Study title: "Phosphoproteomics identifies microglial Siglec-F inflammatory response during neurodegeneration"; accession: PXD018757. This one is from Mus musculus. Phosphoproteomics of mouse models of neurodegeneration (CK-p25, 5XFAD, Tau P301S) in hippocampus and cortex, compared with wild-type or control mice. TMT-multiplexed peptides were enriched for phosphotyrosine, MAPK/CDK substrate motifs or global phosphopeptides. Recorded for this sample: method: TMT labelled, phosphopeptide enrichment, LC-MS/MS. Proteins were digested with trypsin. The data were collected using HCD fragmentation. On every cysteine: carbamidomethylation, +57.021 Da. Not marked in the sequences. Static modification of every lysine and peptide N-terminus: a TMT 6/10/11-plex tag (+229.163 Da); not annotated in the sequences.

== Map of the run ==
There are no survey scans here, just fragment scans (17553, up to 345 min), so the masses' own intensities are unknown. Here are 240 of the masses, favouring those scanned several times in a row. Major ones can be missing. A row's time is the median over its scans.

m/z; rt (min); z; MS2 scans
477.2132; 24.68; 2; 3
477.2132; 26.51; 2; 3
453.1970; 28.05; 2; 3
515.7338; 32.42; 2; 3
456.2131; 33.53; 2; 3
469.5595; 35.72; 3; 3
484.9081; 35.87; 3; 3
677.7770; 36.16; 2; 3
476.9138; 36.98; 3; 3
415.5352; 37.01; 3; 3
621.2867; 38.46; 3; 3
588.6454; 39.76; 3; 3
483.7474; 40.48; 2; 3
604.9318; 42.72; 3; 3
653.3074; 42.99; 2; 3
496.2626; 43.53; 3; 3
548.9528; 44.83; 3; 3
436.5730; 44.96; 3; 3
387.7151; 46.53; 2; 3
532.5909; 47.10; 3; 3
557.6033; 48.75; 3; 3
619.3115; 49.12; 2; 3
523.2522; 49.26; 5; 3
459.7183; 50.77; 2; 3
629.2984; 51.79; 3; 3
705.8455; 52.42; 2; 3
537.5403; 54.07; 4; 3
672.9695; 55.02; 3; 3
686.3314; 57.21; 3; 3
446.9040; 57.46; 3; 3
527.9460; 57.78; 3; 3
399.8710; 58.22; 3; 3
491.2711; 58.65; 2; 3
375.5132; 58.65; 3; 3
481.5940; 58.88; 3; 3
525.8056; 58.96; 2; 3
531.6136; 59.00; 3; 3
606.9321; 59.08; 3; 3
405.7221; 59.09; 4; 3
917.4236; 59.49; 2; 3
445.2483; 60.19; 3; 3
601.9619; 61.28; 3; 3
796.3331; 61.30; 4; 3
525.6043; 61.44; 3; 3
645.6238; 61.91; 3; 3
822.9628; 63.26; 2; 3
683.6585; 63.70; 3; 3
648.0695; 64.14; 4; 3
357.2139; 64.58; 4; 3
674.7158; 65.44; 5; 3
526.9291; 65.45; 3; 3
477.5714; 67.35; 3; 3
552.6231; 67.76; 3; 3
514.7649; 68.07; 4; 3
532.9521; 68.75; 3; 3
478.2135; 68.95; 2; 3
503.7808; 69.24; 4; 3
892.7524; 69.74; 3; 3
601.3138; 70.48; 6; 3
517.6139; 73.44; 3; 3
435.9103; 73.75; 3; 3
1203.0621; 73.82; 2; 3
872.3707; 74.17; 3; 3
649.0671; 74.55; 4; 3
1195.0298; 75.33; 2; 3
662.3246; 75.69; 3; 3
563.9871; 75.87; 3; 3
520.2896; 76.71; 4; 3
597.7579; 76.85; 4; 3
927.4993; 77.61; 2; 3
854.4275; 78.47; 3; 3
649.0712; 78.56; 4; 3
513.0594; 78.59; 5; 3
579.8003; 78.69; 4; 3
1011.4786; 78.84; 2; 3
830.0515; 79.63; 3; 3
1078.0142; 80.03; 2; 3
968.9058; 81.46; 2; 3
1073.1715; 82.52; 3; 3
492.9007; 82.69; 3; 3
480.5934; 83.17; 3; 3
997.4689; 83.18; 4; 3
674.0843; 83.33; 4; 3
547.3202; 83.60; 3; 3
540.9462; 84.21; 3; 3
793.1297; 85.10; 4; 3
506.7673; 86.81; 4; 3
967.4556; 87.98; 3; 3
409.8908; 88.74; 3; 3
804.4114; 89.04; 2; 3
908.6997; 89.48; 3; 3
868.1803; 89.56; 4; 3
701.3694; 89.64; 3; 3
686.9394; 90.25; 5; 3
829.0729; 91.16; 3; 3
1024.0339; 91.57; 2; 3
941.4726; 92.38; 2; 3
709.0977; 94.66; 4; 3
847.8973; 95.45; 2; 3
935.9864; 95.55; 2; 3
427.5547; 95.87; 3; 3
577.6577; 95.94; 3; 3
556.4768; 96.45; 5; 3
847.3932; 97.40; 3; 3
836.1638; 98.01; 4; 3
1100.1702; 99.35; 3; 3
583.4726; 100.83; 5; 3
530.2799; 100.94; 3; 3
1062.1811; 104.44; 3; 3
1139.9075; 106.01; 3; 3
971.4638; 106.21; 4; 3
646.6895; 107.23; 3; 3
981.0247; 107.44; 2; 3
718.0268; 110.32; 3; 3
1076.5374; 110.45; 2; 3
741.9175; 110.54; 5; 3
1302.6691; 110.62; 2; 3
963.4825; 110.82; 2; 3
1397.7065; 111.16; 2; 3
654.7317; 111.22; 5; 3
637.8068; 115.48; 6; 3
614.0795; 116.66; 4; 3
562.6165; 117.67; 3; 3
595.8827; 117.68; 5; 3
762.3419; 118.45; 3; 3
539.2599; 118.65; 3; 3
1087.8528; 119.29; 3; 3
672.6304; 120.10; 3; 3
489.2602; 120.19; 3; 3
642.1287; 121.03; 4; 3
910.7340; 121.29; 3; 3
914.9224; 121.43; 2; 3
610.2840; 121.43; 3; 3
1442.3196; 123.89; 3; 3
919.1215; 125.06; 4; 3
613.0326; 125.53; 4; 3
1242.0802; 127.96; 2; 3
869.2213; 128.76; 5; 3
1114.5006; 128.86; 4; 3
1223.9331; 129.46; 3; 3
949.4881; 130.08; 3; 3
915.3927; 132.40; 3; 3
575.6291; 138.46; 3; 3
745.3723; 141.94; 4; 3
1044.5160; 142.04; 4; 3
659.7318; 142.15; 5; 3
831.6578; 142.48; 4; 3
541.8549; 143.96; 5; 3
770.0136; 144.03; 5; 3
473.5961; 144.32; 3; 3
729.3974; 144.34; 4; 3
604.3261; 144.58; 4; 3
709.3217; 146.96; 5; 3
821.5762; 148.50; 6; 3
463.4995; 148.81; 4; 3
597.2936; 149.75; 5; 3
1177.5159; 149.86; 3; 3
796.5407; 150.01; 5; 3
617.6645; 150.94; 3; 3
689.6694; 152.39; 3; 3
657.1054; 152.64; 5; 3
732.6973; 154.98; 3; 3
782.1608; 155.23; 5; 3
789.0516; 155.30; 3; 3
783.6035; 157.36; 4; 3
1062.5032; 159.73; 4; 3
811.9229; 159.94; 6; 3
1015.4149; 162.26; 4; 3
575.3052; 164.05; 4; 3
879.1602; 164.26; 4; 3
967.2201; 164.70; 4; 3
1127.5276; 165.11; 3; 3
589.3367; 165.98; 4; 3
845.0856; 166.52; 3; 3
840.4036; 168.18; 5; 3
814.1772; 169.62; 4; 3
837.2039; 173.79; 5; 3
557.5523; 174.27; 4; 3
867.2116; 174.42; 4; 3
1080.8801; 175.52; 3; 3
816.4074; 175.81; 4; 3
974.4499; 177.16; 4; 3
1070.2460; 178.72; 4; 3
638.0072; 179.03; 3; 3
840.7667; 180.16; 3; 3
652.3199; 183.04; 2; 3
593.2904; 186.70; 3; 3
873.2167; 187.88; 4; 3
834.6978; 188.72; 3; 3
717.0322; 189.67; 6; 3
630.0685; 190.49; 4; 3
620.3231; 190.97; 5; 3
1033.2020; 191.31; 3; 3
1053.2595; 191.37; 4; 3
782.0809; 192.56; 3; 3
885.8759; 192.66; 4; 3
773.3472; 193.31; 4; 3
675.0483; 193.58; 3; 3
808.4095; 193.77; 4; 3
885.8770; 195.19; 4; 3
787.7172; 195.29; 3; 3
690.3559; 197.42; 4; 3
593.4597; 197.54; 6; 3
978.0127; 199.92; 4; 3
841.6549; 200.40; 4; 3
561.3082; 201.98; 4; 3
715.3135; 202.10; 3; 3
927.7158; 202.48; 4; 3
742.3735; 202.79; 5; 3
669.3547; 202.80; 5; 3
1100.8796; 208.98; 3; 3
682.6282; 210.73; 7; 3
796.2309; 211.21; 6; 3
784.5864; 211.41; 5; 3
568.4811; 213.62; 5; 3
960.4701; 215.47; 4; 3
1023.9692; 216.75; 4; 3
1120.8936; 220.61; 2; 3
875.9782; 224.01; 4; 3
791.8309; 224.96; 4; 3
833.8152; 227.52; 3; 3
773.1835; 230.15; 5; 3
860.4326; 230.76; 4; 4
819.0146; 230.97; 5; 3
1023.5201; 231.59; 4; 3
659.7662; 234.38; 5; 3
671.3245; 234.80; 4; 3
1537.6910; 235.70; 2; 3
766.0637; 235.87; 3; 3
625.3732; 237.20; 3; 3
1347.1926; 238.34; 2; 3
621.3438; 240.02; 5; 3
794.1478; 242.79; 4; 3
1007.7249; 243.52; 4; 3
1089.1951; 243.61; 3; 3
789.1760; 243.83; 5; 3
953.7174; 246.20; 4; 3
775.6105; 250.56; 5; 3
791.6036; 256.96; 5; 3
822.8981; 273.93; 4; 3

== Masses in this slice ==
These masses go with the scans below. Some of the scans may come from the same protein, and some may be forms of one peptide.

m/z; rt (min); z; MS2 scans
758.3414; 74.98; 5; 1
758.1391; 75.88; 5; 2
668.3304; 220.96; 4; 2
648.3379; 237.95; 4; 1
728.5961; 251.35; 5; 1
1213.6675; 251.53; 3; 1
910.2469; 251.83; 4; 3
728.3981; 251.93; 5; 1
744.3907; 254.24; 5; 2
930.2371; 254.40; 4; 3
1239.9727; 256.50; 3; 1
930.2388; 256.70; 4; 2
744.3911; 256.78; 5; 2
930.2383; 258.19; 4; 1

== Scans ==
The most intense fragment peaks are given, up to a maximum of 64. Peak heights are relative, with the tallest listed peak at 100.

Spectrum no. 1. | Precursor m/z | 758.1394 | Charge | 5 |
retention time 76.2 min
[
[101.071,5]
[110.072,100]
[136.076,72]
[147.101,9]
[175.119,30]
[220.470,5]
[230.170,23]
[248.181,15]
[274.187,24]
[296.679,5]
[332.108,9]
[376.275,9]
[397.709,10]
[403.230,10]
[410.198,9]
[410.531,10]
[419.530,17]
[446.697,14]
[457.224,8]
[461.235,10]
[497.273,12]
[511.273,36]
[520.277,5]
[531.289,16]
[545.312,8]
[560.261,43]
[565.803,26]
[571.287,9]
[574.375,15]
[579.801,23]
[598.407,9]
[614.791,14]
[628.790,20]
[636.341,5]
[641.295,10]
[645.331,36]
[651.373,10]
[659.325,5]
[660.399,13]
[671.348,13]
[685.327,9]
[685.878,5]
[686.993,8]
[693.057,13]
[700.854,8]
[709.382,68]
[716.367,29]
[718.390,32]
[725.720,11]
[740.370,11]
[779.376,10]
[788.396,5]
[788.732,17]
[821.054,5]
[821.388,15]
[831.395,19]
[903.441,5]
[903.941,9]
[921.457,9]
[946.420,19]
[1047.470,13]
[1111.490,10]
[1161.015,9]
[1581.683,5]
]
Putative peptide: RHS[Phospho]SDINHLVTQGRES[Phospho]PEGSYTDDANQEVR, toss-up, 55%; alternatively RHS[Phospho]SDINHLVTQGRESPEGS[Phospho]YTDDANQEVR, long shot, 15%; alternatively RHS[Phospho]SDINHLVTQGRESPEGSY[Phospho]TDDANQEVR, long shot, 10%; alternatively RHSS[Phospho]DINHLVTQGRES[Phospho]PEGSYTDDANQEVR, long shot, 10%
Source protein: Formin-binding protein 1-like (Fnbp1l, Q8K012)
Assignments (first sequence): 175.119 is y1, 274.187 is y2, 403.230 is y3, 531.289 is y4, 645.331 is y5, 716.367 is y6, 831.395 is y7, 946.420 is y8, 1047.470 is y9, 446.697 is b5^2, 560.261 is b7^2, 628.790 is b8^2, 419.530 is b8^3, 685.327 is b9^2, 457.224 is b9^3, 296.679 is b3-98^2, 397.709 is b5-98^2, 511.273 is b7-98^2, 579.801 is b8-98^2, 636.341 is b9-98^2, 685.878 is b10-98^2, 332.108 is internal-TDD, 101.071 is Imm-Q, 110.072 is Imm-H, 136.076 is Imm-Y, 230.170 is whole tag

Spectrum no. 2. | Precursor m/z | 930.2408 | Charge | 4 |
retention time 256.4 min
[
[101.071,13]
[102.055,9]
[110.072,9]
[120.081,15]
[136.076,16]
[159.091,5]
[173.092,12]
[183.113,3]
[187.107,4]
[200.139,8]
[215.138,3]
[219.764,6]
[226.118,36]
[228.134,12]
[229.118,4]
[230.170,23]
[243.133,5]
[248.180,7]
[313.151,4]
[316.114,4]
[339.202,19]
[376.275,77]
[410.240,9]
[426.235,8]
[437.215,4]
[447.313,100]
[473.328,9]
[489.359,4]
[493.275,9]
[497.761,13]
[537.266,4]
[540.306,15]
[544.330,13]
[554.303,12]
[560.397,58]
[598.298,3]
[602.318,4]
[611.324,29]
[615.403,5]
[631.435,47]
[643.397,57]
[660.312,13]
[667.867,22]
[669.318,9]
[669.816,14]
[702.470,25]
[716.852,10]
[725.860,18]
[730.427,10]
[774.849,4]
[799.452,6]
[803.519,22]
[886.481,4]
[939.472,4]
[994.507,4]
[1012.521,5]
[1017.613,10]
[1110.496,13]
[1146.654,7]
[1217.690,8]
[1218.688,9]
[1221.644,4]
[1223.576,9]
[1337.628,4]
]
Putative peptide: LSNVSS[Phospho]SGS[Phospho]INLLESPQLATLAEDVTAALAK, toss-up, 55%; alternatively LSNVSSS[Phospho]GS[Phospho]INLLESPQLATLAEDVTAALAK, long shot, 30%; alternatively LSNVSS[Phospho]S[Phospho]GSINLLESPQLATLAEDVTAALAK, long shot, 5%
Source protein: Microtubule-associated protein 2 (Map2, P20357)
Assignments (first sequence): 376.275 is y1, 447.313 is y2, 560.397 is y3, 631.435 is y4, 702.470 is y5, 803.519 is y6, 1017.613 is y8, 1146.654 is y9, 1217.690 is y10, 544.330 is b3, 643.397 is b4, 730.427 is b5, 799.452 is b6-98, 886.481 is b7-98, 1110.496 is b9-98, 1223.576 is b10-98, 1337.628 is b11-98, 615.403 is a4, 173.092 is internal-AT, 187.107 is internal-VS, 200.139 is internal-IN-28, 215.138 is internal-TL, 226.118 is internal-PQ, 228.134 is internal-IN, 243.133 is internal-LE, 313.151 is internal-SPQ, 316.114 is internal-AED, 339.202 is internal-PQL, 410.240 is internal-PQLA, 426.235 is internal-SPQL, 101.071 is Imm-Q, 102.055 is Imm-E, 230.170 is whole tag, 1218.688 is y10+i

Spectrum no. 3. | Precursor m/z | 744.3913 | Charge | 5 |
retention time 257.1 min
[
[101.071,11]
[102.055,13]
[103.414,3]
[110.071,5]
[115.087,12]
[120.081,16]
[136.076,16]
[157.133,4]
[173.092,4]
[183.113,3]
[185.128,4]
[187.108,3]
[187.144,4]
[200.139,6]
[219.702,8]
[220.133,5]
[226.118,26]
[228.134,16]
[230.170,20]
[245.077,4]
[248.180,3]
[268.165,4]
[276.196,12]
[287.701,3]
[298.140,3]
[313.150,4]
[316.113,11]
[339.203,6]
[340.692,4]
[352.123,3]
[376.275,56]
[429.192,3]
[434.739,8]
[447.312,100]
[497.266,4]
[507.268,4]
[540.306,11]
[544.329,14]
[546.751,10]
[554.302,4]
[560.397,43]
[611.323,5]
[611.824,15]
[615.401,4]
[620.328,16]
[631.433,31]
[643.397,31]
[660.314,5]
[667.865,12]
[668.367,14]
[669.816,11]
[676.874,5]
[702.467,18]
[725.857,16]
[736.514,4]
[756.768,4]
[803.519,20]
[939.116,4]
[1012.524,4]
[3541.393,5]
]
Putative peptide: LSNVS[Phospho]S[Phospho]SGSINLLESPQLATLAEDVTAALAK, long shot, 10%; alternatively LSNVS[Phospho]SSGS[Phospho]INLLESPQLATLAEDVTAALAK, long shot, 10%; alternatively LSNVSS[Phospho]SGS[Phospho]INLLESPQLATLAEDVTAALAK, long shot, 10%; alternatively LSNVS[Phospho]SS[Phospho]GSINLLESPQLATLAEDVTAALAK, long shot, 10%
Source protein: Microtubule-associated protein 2 (Map2, P20357), if the peptide is right
Assignments (first sequence): 376.275 is y1, 447.312 is y2, 560.397 is y3, 631.433 is y4, 702.467 is y5, 803.519 is y6, 544.329 is b3, 643.397 is b4, 615.401 is a4, 157.133 is internal-LA-28, 173.092 is internal-AT, 185.128 is internal-LA, 200.139 is internal-IN-28, 226.118 is internal-PQ, 228.134 is internal-IN, 245.077 is internal-ED, 313.150 is internal-SPQ, 316.113 is internal-AED, 339.203 is internal-PQL, 101.071 is Imm-Q, 102.055 is Imm-E, 230.170 is whole tag

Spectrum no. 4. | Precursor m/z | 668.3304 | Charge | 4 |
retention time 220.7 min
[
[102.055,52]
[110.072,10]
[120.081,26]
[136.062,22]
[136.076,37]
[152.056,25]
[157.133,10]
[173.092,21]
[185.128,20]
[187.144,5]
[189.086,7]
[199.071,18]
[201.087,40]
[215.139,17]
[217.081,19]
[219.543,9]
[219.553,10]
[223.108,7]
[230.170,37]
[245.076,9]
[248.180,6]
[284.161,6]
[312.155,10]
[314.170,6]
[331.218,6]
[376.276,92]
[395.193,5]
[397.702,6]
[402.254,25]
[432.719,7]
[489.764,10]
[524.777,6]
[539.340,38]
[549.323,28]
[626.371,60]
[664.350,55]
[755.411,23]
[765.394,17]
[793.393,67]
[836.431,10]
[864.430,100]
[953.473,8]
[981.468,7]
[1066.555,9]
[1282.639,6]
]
Putative peptide: TAFDEAIAELDTLS[Phospho]EESYK, very likely, 90%; alternatively TAFDEAIAELDT[Phospho]LSEESYK, long shot, 5%
Source protein: 14-3-3 protein zeta/delta (Ywhaz, P63101)
Assignments (first sequence): 376.276 is y1, 539.340 is y2, 626.371 is y3, 755.411 is y4, 331.218 is b1, 402.254 is b2, 549.323 is b3, 664.350 is b4, 793.393 is b5, 864.430 is b6, 953.473 is y6-98, 1066.555 is y7-98, 1282.639 is y9-98, 765.394 is a5, 836.431 is a6, 157.133 is internal-AI-28, 173.092 is internal-EA-28, 185.128 is internal-AI, 187.144 is internal-TL-28, 189.086 is internal-DT-28, 199.071 is internal-DT-18, 201.087 is internal-EA, 215.139 is internal-TL, 217.081 is internal-DT, 245.076 is internal-DE, 314.170 is internal-EAI, 102.055 is Imm-E, 120.081 is Imm-F, 136.076 is Imm-Y, 230.170 is whole tag

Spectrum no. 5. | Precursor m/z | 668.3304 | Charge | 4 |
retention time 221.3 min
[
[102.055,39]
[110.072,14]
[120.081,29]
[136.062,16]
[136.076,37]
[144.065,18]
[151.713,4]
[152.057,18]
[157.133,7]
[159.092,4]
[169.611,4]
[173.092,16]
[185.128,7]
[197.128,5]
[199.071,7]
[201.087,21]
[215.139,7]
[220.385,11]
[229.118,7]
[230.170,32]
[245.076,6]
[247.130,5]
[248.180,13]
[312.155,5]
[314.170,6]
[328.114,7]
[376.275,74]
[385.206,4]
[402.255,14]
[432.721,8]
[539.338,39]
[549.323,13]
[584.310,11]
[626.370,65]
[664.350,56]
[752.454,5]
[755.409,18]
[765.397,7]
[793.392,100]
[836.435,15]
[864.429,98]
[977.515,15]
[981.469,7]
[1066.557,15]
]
Same precursor as scan 4. The peaks in common include that scan's b3, b4, b5, b6, y1, y2, y3 and y4.
Putative peptide: TAFDEAIAELDTLS[Phospho]EESYK, very likely, 90%; alternatively TAFDEAIAELDT[Phospho]LSEESYK, long shot, 5%
Source protein: 14-3-3 protein zeta/delta (Ywhaz, P63101)
Assignments (first sequence): 376.275 is y1, 539.338 is y2, 626.370 is y3, 755.409 is y4, 402.255 is b2, 549.323 is b3, 664.350 is b4, 793.392 is b5, 864.429 is b6, 977.515 is b7, 1066.557 is y7-98, 584.310 is y8-98^2, 765.397 is a5, 836.435 is a6, 157.133 is internal-AI-28, 173.092 is internal-EA-28, 185.128 is internal-AI, 197.128 is internal-TL-18, 201.087 is internal-EA, 215.139 is internal-TL, 229.118 is internal-LD, 245.076 is internal-DE, 314.170 is internal-EAI, 385.206 is internal-EAIA, 102.055 is Imm-E, 120.081 is Imm-F, 136.076 is Imm-Y, 230.170 is whole tag

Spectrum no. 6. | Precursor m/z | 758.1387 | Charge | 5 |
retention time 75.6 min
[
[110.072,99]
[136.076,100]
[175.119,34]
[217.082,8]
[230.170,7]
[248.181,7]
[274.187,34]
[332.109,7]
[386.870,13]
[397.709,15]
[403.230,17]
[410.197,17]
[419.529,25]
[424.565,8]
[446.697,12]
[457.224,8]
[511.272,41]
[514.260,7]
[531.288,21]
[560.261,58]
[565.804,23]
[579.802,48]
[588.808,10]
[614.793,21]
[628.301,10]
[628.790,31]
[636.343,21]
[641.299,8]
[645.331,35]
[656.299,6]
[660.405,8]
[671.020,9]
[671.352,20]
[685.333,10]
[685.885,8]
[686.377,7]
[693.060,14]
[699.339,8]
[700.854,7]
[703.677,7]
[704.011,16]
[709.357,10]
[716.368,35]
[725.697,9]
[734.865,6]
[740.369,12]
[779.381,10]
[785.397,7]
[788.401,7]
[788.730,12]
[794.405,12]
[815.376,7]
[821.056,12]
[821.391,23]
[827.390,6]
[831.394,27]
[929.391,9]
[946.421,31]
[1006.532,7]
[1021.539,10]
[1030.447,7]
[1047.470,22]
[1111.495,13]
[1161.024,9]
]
Putative peptide: RHS[Phospho]SDINHLVTQGRES[Phospho]PEGSYTDDANQEVR, toss-up, 40%; alternatively RHSS[Phospho]DINHLVTQGRES[Phospho]PEGSYTDDANQEVR, long shot, 30%; alternatively RHS[Phospho]SDINHLVTQGRESPEGS[Phospho]YTDDANQEVR, long shot, 10%; alternatively RHSS[Phospho]DINHLVTQGRESPEGS[Phospho]YTDDANQEVR, long shot, 5%
Source protein: Formin-binding protein 1-like (Fnbp1l, Q8K012)
Assignments (first sequence): 175.119 is y1, 274.187 is y2, 403.230 is y3, 531.288 is y4, 645.331 is y5, 716.368 is y6, 831.394 is y7, 946.421 is y8, 1047.470 is y9, 446.697 is b5^2, 560.261 is b7^2, 628.790 is b8^2, 419.529 is b8^3, 685.333 is b9^2, 457.224 is b9^3, 734.865 is b10^2, 785.397 is b11^2, 514.260 is y4-17, 628.301 is y5-17, 699.339 is y6-17, 929.391 is y8-17, 1030.447 is y9-17, 794.405 is b5-98, 397.709 is b5-98^2, 1021.539 is b7-98, 511.272 is b7-98^2, 579.802 is b8-98^2, 636.343 is b9-98^2, 685.885 is b10-98^2, 217.082 is internal-TD, 332.109 is internal-TDD, 110.072 is Imm-H, 136.076 is Imm-Y, 230.170 is whole tag

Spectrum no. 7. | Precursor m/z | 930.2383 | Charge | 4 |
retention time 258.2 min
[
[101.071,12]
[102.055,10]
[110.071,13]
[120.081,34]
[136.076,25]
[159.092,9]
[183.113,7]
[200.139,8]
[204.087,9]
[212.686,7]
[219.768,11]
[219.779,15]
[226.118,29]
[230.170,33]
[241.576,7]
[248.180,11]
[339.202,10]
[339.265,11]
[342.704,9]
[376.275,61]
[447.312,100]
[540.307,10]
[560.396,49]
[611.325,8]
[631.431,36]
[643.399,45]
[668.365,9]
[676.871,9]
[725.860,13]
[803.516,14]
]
Putative peptide: LSNVSS[Phospho]SGS[Phospho]INLLESPQLATLAEDVTAALAK, long shot, 5%; alternatively LSNVS[Phospho]S[Phospho]SGSINLLESPQLATLAEDVTAALAK, long shot, 5%; alternatively LSNVSS[Phospho]SGSINLLES[Phospho]PQLATLAEDVTAALAK, long shot, 5%; alternatively LSNVS[Phospho]SSGS[Phospho]INLLESPQLATLAEDVTAALAK, long shot, 5%
Source protein: Microtubule-associated protein 2 (Map2, P20357), if the peptide is right
Assignments (first sequence): 376.275 is y1, 447.312 is y2, 560.396 is y3, 631.431 is y4, 803.516 is y6, 643.399 is b4, 226.118 is internal-PQ, 339.202 is internal-PQL, 101.071 is Imm-Q, 102.055 is Imm-E, 230.170 is whole tag

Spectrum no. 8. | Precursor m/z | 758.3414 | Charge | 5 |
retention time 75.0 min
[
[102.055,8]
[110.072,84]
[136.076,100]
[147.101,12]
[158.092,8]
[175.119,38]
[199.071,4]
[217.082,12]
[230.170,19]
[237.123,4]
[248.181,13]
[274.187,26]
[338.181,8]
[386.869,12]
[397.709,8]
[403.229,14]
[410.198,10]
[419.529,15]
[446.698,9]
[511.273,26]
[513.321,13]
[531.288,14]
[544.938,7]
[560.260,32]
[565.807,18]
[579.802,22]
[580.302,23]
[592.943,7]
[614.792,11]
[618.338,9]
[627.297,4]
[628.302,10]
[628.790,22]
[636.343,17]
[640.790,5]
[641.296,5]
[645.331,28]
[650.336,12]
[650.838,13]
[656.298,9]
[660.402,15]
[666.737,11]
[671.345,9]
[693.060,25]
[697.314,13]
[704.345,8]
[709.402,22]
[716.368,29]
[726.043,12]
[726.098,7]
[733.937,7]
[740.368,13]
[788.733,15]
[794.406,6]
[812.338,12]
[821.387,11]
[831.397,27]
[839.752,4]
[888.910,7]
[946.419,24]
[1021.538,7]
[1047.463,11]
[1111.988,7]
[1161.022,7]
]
Putative peptide: RHS[Phospho]SDINHLVTQGRES[Phospho]PEGSYTDDANQEVR isolated at M+1, long shot, 30%; alternatively RHSS[Phospho]DINHLVTQGRES[Phospho]PEGSYTDDANQEVR isolated at M+1, long shot, 25%; alternatively RHS[Phospho]SDINHLVTQ[Deamidated]GRES[Phospho]PEGSYTDDANQEVR, long shot, 10%; alternatively RHS[Phospho]SDINHLVTQGRESPEGS[Phospho]YTDDANQEVR isolated at M+1, long shot, 5%
Source protein: Formin-binding protein 1-like (Fnbp1l, Q8K012), if the peptide is right
Assignments (first sequence): 175.119 is y1, 274.187 is y2, 403.229 is y3, 531.288 is y4, 645.331 is y5, 716.368 is y6, 831.397 is y7, 946.419 is y8, 1047.463 is y9, 446.698 is b5^2, 560.260 is b7^2, 628.790 is b8^2, 419.529 is b8^3, 158.092 is y1-17, 628.302 is y5-17, 794.406 is b5-98, 397.709 is b5-98^2, 1021.538 is b7-98, 511.273 is b7-98^2, 579.802 is b8-98^2, 636.343 is b9-98^2, 199.071 is internal-TD-18, 217.082 is internal-TD, 102.055 is Imm-E, 110.072 is Imm-H, 136.076 is Imm-Y, 230.170 is whole tag, 580.302 is b8-98^2+i

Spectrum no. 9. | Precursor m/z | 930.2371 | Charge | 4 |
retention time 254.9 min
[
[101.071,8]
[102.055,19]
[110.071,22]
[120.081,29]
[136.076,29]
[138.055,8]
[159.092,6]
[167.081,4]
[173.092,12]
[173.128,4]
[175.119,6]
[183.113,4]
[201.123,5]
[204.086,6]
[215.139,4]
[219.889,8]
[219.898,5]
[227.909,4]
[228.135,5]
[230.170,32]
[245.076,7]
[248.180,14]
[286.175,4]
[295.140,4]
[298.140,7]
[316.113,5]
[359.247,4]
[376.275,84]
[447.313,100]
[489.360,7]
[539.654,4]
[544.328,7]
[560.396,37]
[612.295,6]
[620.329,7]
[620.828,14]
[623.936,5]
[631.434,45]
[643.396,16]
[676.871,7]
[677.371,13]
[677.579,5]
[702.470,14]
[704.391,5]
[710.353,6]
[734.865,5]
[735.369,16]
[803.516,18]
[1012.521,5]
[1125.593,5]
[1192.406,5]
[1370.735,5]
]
Putative peptide: LSNVS[Phospho]SSGSINLLES[Phospho]PQLATLAEDVTAALAK, long shot, 25%; alternatively LSNVSS[Phospho]SGSINLLES[Phospho]PQLATLAEDVTAALAK, long shot, 20%; alternatively LSNVSSS[Phospho]GSINLLES[Phospho]PQLATLAEDVTAALAK, long shot, 15%; alternatively LSNVSSSGS[Phospho]INLLES[Phospho]PQLATLAEDVTAALAK, long shot, 15%
Source protein: Microtubule-associated protein 2 (Map2, P20357), if the peptide is right
Assignments (first sequence): 376.275 is y1, 447.313 is y2, 560.396 is y3, 631.434 is y4, 702.470 is y5, 803.516 is y6, 1125.593 is y19^2, 544.328 is b3, 643.396 is b4, 359.247 is y1-17, 1370.735 is b12-98, 173.092 is internal-AT, 173.128 is internal-SI-28, 183.113 is internal-SI-18, 201.123 is internal-SI, 215.139 is internal-TL, 228.135 is internal-IN, 245.076 is internal-ED, 286.175 is internal-LAT, 316.113 is internal-AED, 101.071 is Imm-Q, 102.055 is Imm-E, 230.170 is whole tag

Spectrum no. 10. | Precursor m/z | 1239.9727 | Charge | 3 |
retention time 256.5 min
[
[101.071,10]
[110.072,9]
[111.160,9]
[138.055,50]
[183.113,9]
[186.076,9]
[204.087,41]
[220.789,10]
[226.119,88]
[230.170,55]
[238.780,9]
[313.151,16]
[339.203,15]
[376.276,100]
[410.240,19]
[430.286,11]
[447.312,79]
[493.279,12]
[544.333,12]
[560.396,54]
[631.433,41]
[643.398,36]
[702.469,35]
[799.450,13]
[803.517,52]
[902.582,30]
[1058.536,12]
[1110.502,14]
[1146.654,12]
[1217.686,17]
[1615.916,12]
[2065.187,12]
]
Putative peptide: LSNVSS[Phospho]SGSINLLES[Phospho]PQLATLAEDVTAALAK, long shot, 15%; alternatively LSNVSSS[Phospho]GSINLLES[Phospho]PQLATLAEDVTAALAK, long shot, 15%; alternatively LSNVS[Phospho]SSGSINLLES[Phospho]PQLATLAEDVTAALAK, long shot, 15%; alternatively LSNVSS[Phospho]SGS[Phospho]INLLESPQLATLAEDVTAALAK, long shot, 5%
Source protein: Microtubule-associated protein 2 (Map2, P20357), if the peptide is right
Assignments (first sequence): 376.276 is y1, 447.312 is y2, 560.396 is y3, 631.433 is y4, 702.469 is y5, 803.517 is y6, 902.582 is y7, 1146.654 is y9, 1217.686 is y10, 430.286 is b2, 544.333 is b3, 643.398 is b4, 799.450 is b6-98, 1110.502 is b9-18, 226.119 is internal-PQ, 339.203 is internal-PQL, 410.240 is internal-PQLA, 101.071 is Imm-Q, 230.170 is whole tag

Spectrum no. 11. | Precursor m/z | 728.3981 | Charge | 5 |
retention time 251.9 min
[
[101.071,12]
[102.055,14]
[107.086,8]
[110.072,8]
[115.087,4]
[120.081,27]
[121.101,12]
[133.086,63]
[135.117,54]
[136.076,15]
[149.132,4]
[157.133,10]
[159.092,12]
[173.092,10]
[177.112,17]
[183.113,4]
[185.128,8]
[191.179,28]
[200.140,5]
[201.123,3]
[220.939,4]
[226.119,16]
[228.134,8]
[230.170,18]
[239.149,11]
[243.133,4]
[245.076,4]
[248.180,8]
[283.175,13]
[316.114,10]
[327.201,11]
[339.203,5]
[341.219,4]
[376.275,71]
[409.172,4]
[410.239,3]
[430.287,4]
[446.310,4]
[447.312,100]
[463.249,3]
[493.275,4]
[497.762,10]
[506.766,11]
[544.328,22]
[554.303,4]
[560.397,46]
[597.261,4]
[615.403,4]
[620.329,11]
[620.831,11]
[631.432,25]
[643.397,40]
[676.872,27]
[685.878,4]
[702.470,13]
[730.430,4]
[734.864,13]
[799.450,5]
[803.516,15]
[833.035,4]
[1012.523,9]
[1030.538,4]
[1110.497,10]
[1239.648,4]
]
Putative peptide: LSNVSS[Phospho]SGSINLLESPQLATLAEDVTAALAK, toss-up, 45%; alternatively LSNVSSS[Phospho]GSINLLESPQLATLAEDVTAALAK, toss-up, 40%; alternatively LSNVSSSGS[Phospho]INLLESPQLATLAEDVTAALAK, long shot, 5%
Source protein: Microtubule-associated protein 2 (Map2, P20357)
Assignments (first sequence): 376.275 is y1, 447.312 is y2, 560.397 is y3, 631.432 is y4, 702.470 is y5, 803.516 is y6, 430.287 is b2, 544.328 is b3, 643.397 is b4, 730.430 is b5, 799.450 is b6-98, 1030.538 is b9-98, 1110.497 is b9-18, 615.403 is a4, 316.114 is internal-AED, 327.201 is internal-AALA, 339.203 is internal-PQL, 341.219 is internal-INL, 410.239 is internal-PQLA, 101.071 is Imm-Q, 102.055 is Imm-E, 230.170 is whole tag

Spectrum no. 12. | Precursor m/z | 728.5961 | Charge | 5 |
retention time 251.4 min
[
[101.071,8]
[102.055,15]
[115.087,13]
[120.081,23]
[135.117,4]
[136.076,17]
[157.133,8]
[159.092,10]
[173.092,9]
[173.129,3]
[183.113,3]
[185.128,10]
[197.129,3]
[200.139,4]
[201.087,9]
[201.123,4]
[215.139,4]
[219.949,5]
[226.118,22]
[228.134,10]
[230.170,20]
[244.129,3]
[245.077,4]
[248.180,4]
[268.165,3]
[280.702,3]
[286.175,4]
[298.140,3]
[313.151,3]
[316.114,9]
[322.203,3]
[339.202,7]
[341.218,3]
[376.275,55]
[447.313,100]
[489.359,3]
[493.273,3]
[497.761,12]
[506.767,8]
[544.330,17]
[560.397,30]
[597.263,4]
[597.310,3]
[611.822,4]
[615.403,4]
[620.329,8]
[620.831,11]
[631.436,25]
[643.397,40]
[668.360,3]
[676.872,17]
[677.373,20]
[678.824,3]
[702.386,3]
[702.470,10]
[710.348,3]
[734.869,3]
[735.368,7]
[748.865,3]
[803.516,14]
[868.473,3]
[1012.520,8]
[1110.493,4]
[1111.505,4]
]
Putative peptide: LSNVSS[Phospho]SGSINLLESPQLATLAEDVTAALAK isolated at M+1, long shot, 25%; alternatively LSNVSSS[Phospho]GSINLLESPQLATLAEDVTAALAK isolated at M+1, long shot, 25%; alternatively LSNVS[Phospho]SSGSINLLESPQLATLAEDVTAALAK isolated at M+1, long shot, 15%; alternatively LSNVSSSGS[Phospho]INLLESPQLATLAEDVTAALAK isolated at M+1, long shot, 10%
Source protein: Microtubule-associated protein 2 (Map2, P20357), if the peptide is right
Assignments (first sequence): 376.275 is y1, 447.313 is y2, 560.397 is y3, 280.702 is y3^2, 631.436 is y4, 702.470 is y5, 803.516 is y6, 544.330 is b3, 643.397 is b4, 1110.493 is b9-18, 615.403 is a4, 157.133 is internal-LA-28, 173.092 is internal-AT, 173.129 is internal-SI-28, 183.113 is internal-SI-18, 185.128 is internal-LA, 197.129 is internal-TL-18, 200.139 is internal-IN-28, 201.087 is internal-AE, 201.123 is internal-SI, 215.139 is internal-TL, 226.118 is internal-PQ, 228.134 is internal-IN, 244.129 is internal-TAA, 245.077 is internal-ED, 268.165 is internal-LAT-18, 286.175 is internal-LAT, 313.151 is internal-SPQ, 316.114 is internal-AED, 339.202 is internal-PQL, 341.218 is internal-INL, 101.071 is Imm-Q, 102.055 is Imm-E, 230.170 is whole tag, 1111.505 is b9-18+i

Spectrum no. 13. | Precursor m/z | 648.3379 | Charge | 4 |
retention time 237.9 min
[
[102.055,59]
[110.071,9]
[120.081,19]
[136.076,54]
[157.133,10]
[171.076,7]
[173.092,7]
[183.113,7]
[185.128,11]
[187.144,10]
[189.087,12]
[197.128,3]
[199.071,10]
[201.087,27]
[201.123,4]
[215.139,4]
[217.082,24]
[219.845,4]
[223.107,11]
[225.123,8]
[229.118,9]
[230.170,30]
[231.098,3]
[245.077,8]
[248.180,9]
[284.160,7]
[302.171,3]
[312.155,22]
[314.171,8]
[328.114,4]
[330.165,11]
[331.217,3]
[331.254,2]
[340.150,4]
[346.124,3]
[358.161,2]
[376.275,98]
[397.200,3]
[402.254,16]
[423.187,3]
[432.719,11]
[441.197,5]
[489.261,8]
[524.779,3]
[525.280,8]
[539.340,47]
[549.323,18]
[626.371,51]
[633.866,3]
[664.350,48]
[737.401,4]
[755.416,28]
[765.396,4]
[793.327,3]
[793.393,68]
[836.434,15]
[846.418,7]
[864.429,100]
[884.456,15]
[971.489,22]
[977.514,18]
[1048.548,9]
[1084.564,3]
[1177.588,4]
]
Against scan 4, this peptide measures about 79.97 Da lighter. The peaks in common include scan 4's b3, b4, b5, b6, y1, y2, y3 and y4.
Putative peptide: TAFDEAIAELDTLSEESYK, near certain, 99%
Source protein: 14-3-3 protein zeta/delta (Ywhaz, P63101)
Assignments: 376.275 is y1, 539.340 is y2, 626.371 is y3, 755.416 is y4, 884.456 is y5, 971.489 is y6, 1084.564 is y7, 331.217 is b1, 402.254 is b2, 549.323 is b3, 664.350 is b4, 793.393 is b5, 864.429 is b6, 977.514 is b7, 1048.548 is b8, 1177.588 is b9, 737.401 is y4-18, 846.418 is b6-18, 765.396 is a5, 836.434 is a6, 157.133 is internal-AI-28, 173.092 is internal-EA-28, 183.113 is internal-LS-18, 185.128 is internal-AI, 187.144 is internal-TL-28, 189.087 is internal-DT-28, 197.128 is internal-TL-18, 199.071 is internal-DT-18, 201.087 is internal-EA, 201.123 is internal-LS, 215.139 is internal-TL, 217.082 is internal-DT, 229.118 is internal-LD, 245.077 is internal-DE, 284.160 is internal-TLS-18, 302.171 is internal-TLS, 312.155 is internal-LDT-18, 314.171 is internal-EAI, 328.114 is internal-SEE-18, 330.165 is internal-LDT, 340.150 is internal-ELD-18, 346.124 is internal-SEE, 358.161 is internal-ELD, 102.055 is Imm-E, 120.081 is Imm-F, 136.076 is Imm-Y, 230.170 is whole tag

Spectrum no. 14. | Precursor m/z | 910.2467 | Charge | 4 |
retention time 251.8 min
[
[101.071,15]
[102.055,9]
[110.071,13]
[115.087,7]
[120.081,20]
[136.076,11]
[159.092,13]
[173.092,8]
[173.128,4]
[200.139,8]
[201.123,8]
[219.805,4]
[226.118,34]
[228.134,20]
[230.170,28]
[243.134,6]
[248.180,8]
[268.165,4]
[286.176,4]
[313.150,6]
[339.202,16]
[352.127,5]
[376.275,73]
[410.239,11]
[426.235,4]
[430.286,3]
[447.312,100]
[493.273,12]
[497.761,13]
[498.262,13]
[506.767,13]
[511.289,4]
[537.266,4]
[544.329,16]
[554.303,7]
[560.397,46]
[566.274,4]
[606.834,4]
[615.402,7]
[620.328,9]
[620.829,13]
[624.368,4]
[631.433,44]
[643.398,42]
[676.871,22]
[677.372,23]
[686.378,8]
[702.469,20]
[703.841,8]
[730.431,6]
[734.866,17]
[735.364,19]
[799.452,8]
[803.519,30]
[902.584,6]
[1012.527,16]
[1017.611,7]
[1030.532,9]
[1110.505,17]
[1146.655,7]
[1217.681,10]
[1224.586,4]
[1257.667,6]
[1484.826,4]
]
Putative peptide: LSNVSS[Phospho]SGSINLLESPQLATLAEDVTAALAK, toss-up, 50%; alternatively LSNVSSS[Phospho]GSINLLESPQLATLAEDVTAALAK, toss-up, 40%; alternatively LSNVSSSGS[Phospho]INLLESPQLATLAEDVTAALAK, long shot, 5%
Source protein: Microtubule-associated protein 2 (Map2, P20357)
Assignments (first sequence): 376.275 is y1, 447.312 is y2, 560.397 is y3, 631.433 is y4, 702.469 is y5, 803.519 is y6, 902.584 is y7, 1017.611 is y8, 1146.655 is y9, 1217.681 is y10, 430.286 is b2, 544.329 is b3, 643.398 is b4, 730.431 is b5, 799.452 is b6-98, 1030.532 is b9-98, 1110.505 is b9-18, 1257.667 is b11-98, 615.402 is a4, 173.092 is internal-AT, 173.128 is internal-SI-28, 200.139 is internal-IN-28, 201.123 is internal-SI, 226.118 is internal-PQ, 228.134 is internal-IN, 243.134 is internal-LE, 268.165 is internal-LAT-18, 286.176 is internal-LAT, 313.150 is internal-SPQ, 339.202 is internal-PQL, 410.239 is internal-PQLA, 426.235 is internal-SPQL, 511.289 is internal-PQLAT, 624.368 is internal-PQLATL, 101.071 is Imm-Q, 102.055 is Imm-E, 230.170 is whole tag

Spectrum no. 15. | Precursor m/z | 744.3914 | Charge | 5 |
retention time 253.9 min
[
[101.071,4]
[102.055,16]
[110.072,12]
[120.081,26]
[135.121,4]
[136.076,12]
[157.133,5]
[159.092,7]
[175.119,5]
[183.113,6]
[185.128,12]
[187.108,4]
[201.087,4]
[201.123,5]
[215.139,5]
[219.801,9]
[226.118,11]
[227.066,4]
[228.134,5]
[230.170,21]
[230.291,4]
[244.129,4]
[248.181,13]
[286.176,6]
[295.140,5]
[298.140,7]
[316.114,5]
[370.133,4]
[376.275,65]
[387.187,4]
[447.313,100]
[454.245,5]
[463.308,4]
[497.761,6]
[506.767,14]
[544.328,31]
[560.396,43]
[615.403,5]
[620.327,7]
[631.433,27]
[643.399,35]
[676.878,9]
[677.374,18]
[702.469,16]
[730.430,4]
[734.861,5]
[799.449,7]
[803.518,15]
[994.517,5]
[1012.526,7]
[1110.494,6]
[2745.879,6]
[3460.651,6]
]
Putative peptide: LSNVSS[Phospho]SGSINLLES[Phospho]PQLATLAEDVTAALAK, long shot, 30%; alternatively LSNVSSS[Phospho]GSINLLES[Phospho]PQLATLAEDVTAALAK, long shot, 25%; alternatively LSNVSS[Phospho]S[Phospho]GSINLLESPQLATLAEDVTAALAK, long shot, 5%; alternatively LSNVSS[Phospho]SGS[Phospho]INLLESPQLATLAEDVTAALAK, long shot, 5%
Source protein: Microtubule-associated protein 2 (Map2, P20357), if the peptide is right
Assignments (first sequence): 376.275 is y1, 447.313 is y2, 560.396 is y3, 631.433 is y4, 702.469 is y5, 803.518 is y6, 544.328 is b3, 643.399 is b4, 730.430 is b5, 799.449 is b6-98, 1110.494 is b9-18, 615.403 is a4, 157.133 is internal-LA-28, 183.113 is internal-SI-18, 185.128 is internal-LA, 187.108 is internal-VS, 201.087 is internal-AE, 201.123 is internal-SI, 215.139 is internal-TL, 226.118 is internal-PQ, 228.134 is internal-IN, 244.129 is internal-TAA, 286.176 is internal-LAT, 316.114 is internal-AED, 387.187 is internal-DVTA, 101.071 is Imm-Q, 102.055 is Imm-E, 230.170 is whole tag

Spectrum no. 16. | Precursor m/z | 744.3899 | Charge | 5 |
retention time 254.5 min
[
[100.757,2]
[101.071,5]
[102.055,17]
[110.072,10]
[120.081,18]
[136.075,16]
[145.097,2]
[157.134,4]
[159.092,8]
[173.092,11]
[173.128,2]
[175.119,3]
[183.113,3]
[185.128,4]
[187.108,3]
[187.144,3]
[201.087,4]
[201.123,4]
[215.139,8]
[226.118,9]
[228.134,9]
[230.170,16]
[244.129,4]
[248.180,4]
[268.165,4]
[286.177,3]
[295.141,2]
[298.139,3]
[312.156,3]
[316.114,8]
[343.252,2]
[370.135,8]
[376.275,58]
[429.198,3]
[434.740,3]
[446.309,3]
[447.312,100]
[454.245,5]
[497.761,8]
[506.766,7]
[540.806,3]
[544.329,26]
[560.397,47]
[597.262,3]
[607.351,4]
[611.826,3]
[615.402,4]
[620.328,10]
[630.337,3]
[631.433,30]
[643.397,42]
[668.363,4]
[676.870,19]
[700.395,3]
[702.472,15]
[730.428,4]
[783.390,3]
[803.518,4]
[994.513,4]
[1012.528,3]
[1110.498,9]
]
Putative peptide: LSNVSS[Phospho]SGSINLLES[Phospho]PQLATLAEDVTAALAK, long shot, 20%; alternatively LSNVSSS[Phospho]GSINLLES[Phospho]PQLATLAEDVTAALAK, long shot, 20%; alternatively LSNVSS[Phospho]SGS[Phospho]INLLESPQLATLAEDVTAALAK, long shot, 15%; alternatively LSNVSS[Phospho]S[Phospho]GSINLLESPQLATLAEDVTAALAK, long shot, 10%
Source protein: Microtubule-associated protein 2 (Map2, P20357), if the peptide is right
Assignments (first sequence): 376.275 is y1, 447.312 is y2, 560.397 is y3, 631.433 is y4, 702.472 is y5, 803.518 is y6, 343.252 is b1, 544.329 is b3, 643.397 is b4, 730.428 is b5, 1110.498 is b9-18, 615.402 is a4, 145.097 is internal-AT-28, 157.134 is internal-LA-28, 173.092 is internal-AT, 173.128 is internal-SI-28, 183.113 is internal-SI-18, 185.128 is internal-LA, 187.108 is internal-VS, 187.144 is internal-TL-28, 201.087 is internal-AE, 201.123 is internal-SI, 215.139 is internal-TL, 226.118 is internal-PQ, 228.134 is internal-IN, 244.129 is internal-TAA, 268.165 is internal-LAT-18, 286.177 is internal-LAT, 316.114 is internal-AED, 429.198 is internal-LAED, 101.071 is Imm-Q, 102.055 is Imm-E, 230.170 is whole tag

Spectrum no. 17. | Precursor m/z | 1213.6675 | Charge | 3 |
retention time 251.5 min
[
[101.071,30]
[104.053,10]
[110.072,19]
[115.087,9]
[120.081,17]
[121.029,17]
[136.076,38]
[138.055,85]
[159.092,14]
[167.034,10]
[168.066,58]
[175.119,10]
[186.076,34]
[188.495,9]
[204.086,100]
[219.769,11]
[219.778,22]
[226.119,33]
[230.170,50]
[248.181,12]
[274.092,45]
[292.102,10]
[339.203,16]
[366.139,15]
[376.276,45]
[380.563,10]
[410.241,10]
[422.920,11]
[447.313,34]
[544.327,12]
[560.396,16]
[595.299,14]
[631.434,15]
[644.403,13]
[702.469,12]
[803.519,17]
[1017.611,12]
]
Putative peptide: LSNVS[Phospho]SSGSINLLESPQLATLAEDVTAALAK isolated at M+1, long shot, 20%; alternatively LSNVSS[Phospho]SGSINLLESPQLATLAEDVTAALAK isolated at M+1, long shot, 15%; alternatively LSNVSSSGSINLLES[Phospho]PQLATLAEDVTAALAK isolated at M+1, long shot, 15%; alternatively LSNVSSS[Phospho]GSINLLESPQLATLAEDVTAALAK isolated at M+1, long shot, 15%
Source protein: Microtubule-associated protein 2 (Map2, P20357), if the peptide is right
Assignments (first sequence): 376.276 is y1, 447.313 is y2, 560.396 is y3, 631.434 is y4, 702.469 is y5, 803.519 is y6, 1017.611 is y8, 544.327 is b3, 101.071 is Imm-Q, 230.170 is whole tag

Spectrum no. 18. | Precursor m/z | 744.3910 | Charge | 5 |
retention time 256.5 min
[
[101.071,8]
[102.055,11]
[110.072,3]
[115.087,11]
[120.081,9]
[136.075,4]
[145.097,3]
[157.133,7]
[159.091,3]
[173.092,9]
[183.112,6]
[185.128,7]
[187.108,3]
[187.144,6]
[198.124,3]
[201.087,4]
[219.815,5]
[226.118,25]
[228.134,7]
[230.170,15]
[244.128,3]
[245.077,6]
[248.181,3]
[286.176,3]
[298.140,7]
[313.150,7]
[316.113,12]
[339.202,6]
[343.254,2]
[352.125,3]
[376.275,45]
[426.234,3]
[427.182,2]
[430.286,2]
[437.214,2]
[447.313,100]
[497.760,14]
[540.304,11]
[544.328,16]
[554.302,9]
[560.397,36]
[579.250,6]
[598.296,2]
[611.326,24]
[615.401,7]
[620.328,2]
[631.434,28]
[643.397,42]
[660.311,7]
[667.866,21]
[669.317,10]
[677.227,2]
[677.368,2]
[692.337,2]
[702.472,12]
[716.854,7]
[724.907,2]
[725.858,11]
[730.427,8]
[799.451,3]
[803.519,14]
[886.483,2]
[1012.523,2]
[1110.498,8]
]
Putative peptide: LSNVSS[Phospho]SGS[Phospho]INLLESPQLATLAEDVTAALAK, toss-up, 45%; alternatively LSNVSSS[Phospho]GS[Phospho]INLLESPQLATLAEDVTAALAK, long shot, 35%
Source protein: Microtubule-associated protein 2 (Map2, P20357), if the peptide is right
Assignments (first sequence): 376.275 is y1, 447.313 is y2, 560.397 is y3, 631.434 is y4, 702.472 is y5, 803.519 is y6, 343.254 is b1, 430.286 is b2, 544.328 is b3, 643.397 is b4, 730.427 is b5, 799.451 is b6-98, 886.483 is b7-98, 1110.498 is b9-98, 615.401 is a4, 145.097 is internal-AT-28, 157.133 is internal-LA-28, 173.092 is internal-AT, 185.128 is internal-LA, 187.108 is internal-VS, 198.124 is internal-PQ-28, 201.087 is internal-AE, 226.118 is internal-PQ, 228.134 is internal-IN, 244.128 is internal-TAA, 245.077 is internal-ED, 286.176 is internal-LAT, 313.150 is internal-SPQ, 316.113 is internal-AED, 339.202 is internal-PQL, 426.234 is internal-SPQL, 101.071 is Imm-Q, 102.055 is Imm-E, 230.170 is whole tag

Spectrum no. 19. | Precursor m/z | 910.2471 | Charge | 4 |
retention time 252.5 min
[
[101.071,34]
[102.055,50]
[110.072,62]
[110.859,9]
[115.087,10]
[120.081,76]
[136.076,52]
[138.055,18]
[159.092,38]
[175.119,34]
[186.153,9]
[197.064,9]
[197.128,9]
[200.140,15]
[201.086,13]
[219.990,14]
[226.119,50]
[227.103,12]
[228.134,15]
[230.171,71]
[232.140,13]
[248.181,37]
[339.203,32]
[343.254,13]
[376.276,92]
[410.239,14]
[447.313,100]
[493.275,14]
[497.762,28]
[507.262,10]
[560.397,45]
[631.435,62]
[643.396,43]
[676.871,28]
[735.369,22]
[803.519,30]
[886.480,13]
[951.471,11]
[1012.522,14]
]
Putative peptide: LSNVSS[Phospho]SGSINLLESPQLATLAEDVTAALAK, long shot, 25%; alternatively LSNVS[Phospho]SSGSINLLESPQLATLAEDVTAALAK, long shot, 25%; alternatively LSNVSSSGS[Phospho]INLLESPQLATLAEDVTAALAK, long shot, 15%; alternatively LSNVSSS[Phospho]GSINLLESPQLATLAEDVTAALAK, long shot, 10%
Source protein: Microtubule-associated protein 2 (Map2, P20357), if the peptide is right
Assignments (first sequence): 376.276 is y1, 447.313 is y2, 560.397 is y3, 631.435 is y4, 803.519 is y6, 343.254 is b1, 643.396 is b4, 886.480 is b7-98, 339.203 is internal-PQL, 410.239 is internal-PQLA, 101.071 is Imm-Q, 102.055 is Imm-E, 230.171 is whole tag

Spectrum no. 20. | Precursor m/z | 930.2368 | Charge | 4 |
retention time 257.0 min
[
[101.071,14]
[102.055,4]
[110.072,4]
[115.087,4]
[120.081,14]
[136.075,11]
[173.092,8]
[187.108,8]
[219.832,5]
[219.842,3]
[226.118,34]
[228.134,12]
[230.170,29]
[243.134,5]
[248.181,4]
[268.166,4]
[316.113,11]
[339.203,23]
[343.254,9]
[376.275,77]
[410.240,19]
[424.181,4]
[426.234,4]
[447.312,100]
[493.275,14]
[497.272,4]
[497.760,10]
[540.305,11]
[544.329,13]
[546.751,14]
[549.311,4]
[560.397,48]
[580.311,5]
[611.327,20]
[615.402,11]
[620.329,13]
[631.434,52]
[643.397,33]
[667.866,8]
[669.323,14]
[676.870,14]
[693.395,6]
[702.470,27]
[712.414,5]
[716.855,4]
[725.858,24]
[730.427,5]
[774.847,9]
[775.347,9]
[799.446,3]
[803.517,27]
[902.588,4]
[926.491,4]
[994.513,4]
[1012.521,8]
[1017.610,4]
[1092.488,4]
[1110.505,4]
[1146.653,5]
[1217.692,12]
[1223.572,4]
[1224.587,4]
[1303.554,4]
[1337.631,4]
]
Putative peptide: LSNVSS[Phospho]S[Phospho]GSINLLESPQLATLAEDVTAALAK, toss-up, 55%; alternatively LSNVSSS[Phospho]GS[Phospho]INLLESPQLATLAEDVTAALAK, long shot, 20%; alternatively LSNVSS[Phospho]SGS[Phospho]INLLESPQLATLAEDVTAALAK, long shot, 20%
Source protein: Microtubule-associated protein 2 (Map2, P20357)
Assignments (first sequence): 376.275 is y1, 447.312 is y2, 560.397 is y3, 631.434 is y4, 702.470 is y5, 803.517 is y6, 902.588 is y7, 1017.610 is y8, 1146.653 is y9, 1217.692 is y10, 343.254 is b1, 544.329 is b3, 643.397 is b4, 730.427 is b5, 712.414 is b5-18, 799.446 is b6-98, 1110.505 is b9-98, 1303.554 is b10-18, 1337.631 is b11-98, 615.402 is a4, 173.092 is internal-AT, 187.108 is internal-VS, 226.118 is internal-PQ, 228.134 is internal-IN, 243.134 is internal-LE, 316.113 is internal-AED, 339.203 is internal-PQL, 410.240 is internal-PQLA, 426.234 is internal-SPQL, 101.071 is Imm-Q, 102.055 is Imm-E, 230.170 is whole tag

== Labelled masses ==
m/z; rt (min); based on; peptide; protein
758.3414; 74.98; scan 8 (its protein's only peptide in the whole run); RHS[Phospho]SDINHLVTQGRES[Phospho]PEGSYTDDANQEVR isolated at M+1 (only a guess); Fnbp1l, if the peptide is right (rests on one peptide)
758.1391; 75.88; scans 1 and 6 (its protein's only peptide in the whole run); RHS[Phospho]SDINHLVTQGRES[Phospho]PEGSYTDDANQEVR (site uncertain); Fnbp1l (rests on one peptide)
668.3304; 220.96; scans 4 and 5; TAFDEAIAELDTLS[Phospho]EESYK (site uncertain); Ywhaz
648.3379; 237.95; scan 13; TAFDEAIAELDTLSEESYK; Ywhaz
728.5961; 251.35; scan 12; LSNVSS[Phospho]SGSINLLESPQLATLAEDVTAALAK isolated at M+1 (only a guess); Map2, if the peptide is right
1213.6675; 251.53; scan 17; LSNVS[Phospho]SSGSINLLESPQLATLAEDVTAALAK isolated at M+1 (only a guess); Map2, if the peptide is right
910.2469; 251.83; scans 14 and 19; LSNVSS[Phospho]SGSINLLESPQLATLAEDVTAALAK (site uncertain); Map2
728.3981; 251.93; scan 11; LSNVSS[Phospho]SGSINLLESPQLATLAEDVTAALAK (site uncertain); Map2
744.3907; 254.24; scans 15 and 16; LSNVSS[Phospho]SGSINLLES[Phospho]PQLATLAEDVTAALAK (only a guess); Map2, if the peptide is right
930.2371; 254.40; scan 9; LSNVS[Phospho]SSGSINLLES[Phospho]PQLATLAEDVTAALAK (only a guess); Map2, if the peptide is right
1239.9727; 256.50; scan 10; LSNVSS[Phospho]SGSINLLES[Phospho]PQLATLAEDVTAALAK (only a guess); Map2, if the peptide is right
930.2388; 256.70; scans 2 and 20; LSNVSS[Phospho]SGS[Phospho]INLLESPQLATLAEDVTAALAK (site uncertain); Map2
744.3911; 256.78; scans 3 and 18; LSNVSS[Phospho]SGS[Phospho]INLLESPQLATLAEDVTAALAK (only a guess); Map2, if the peptide is right
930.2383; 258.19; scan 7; LSNVSS[Phospho]SGS[Phospho]INLLESPQLATLAEDVTAALAK (only a guess); Map2, if the peptide is right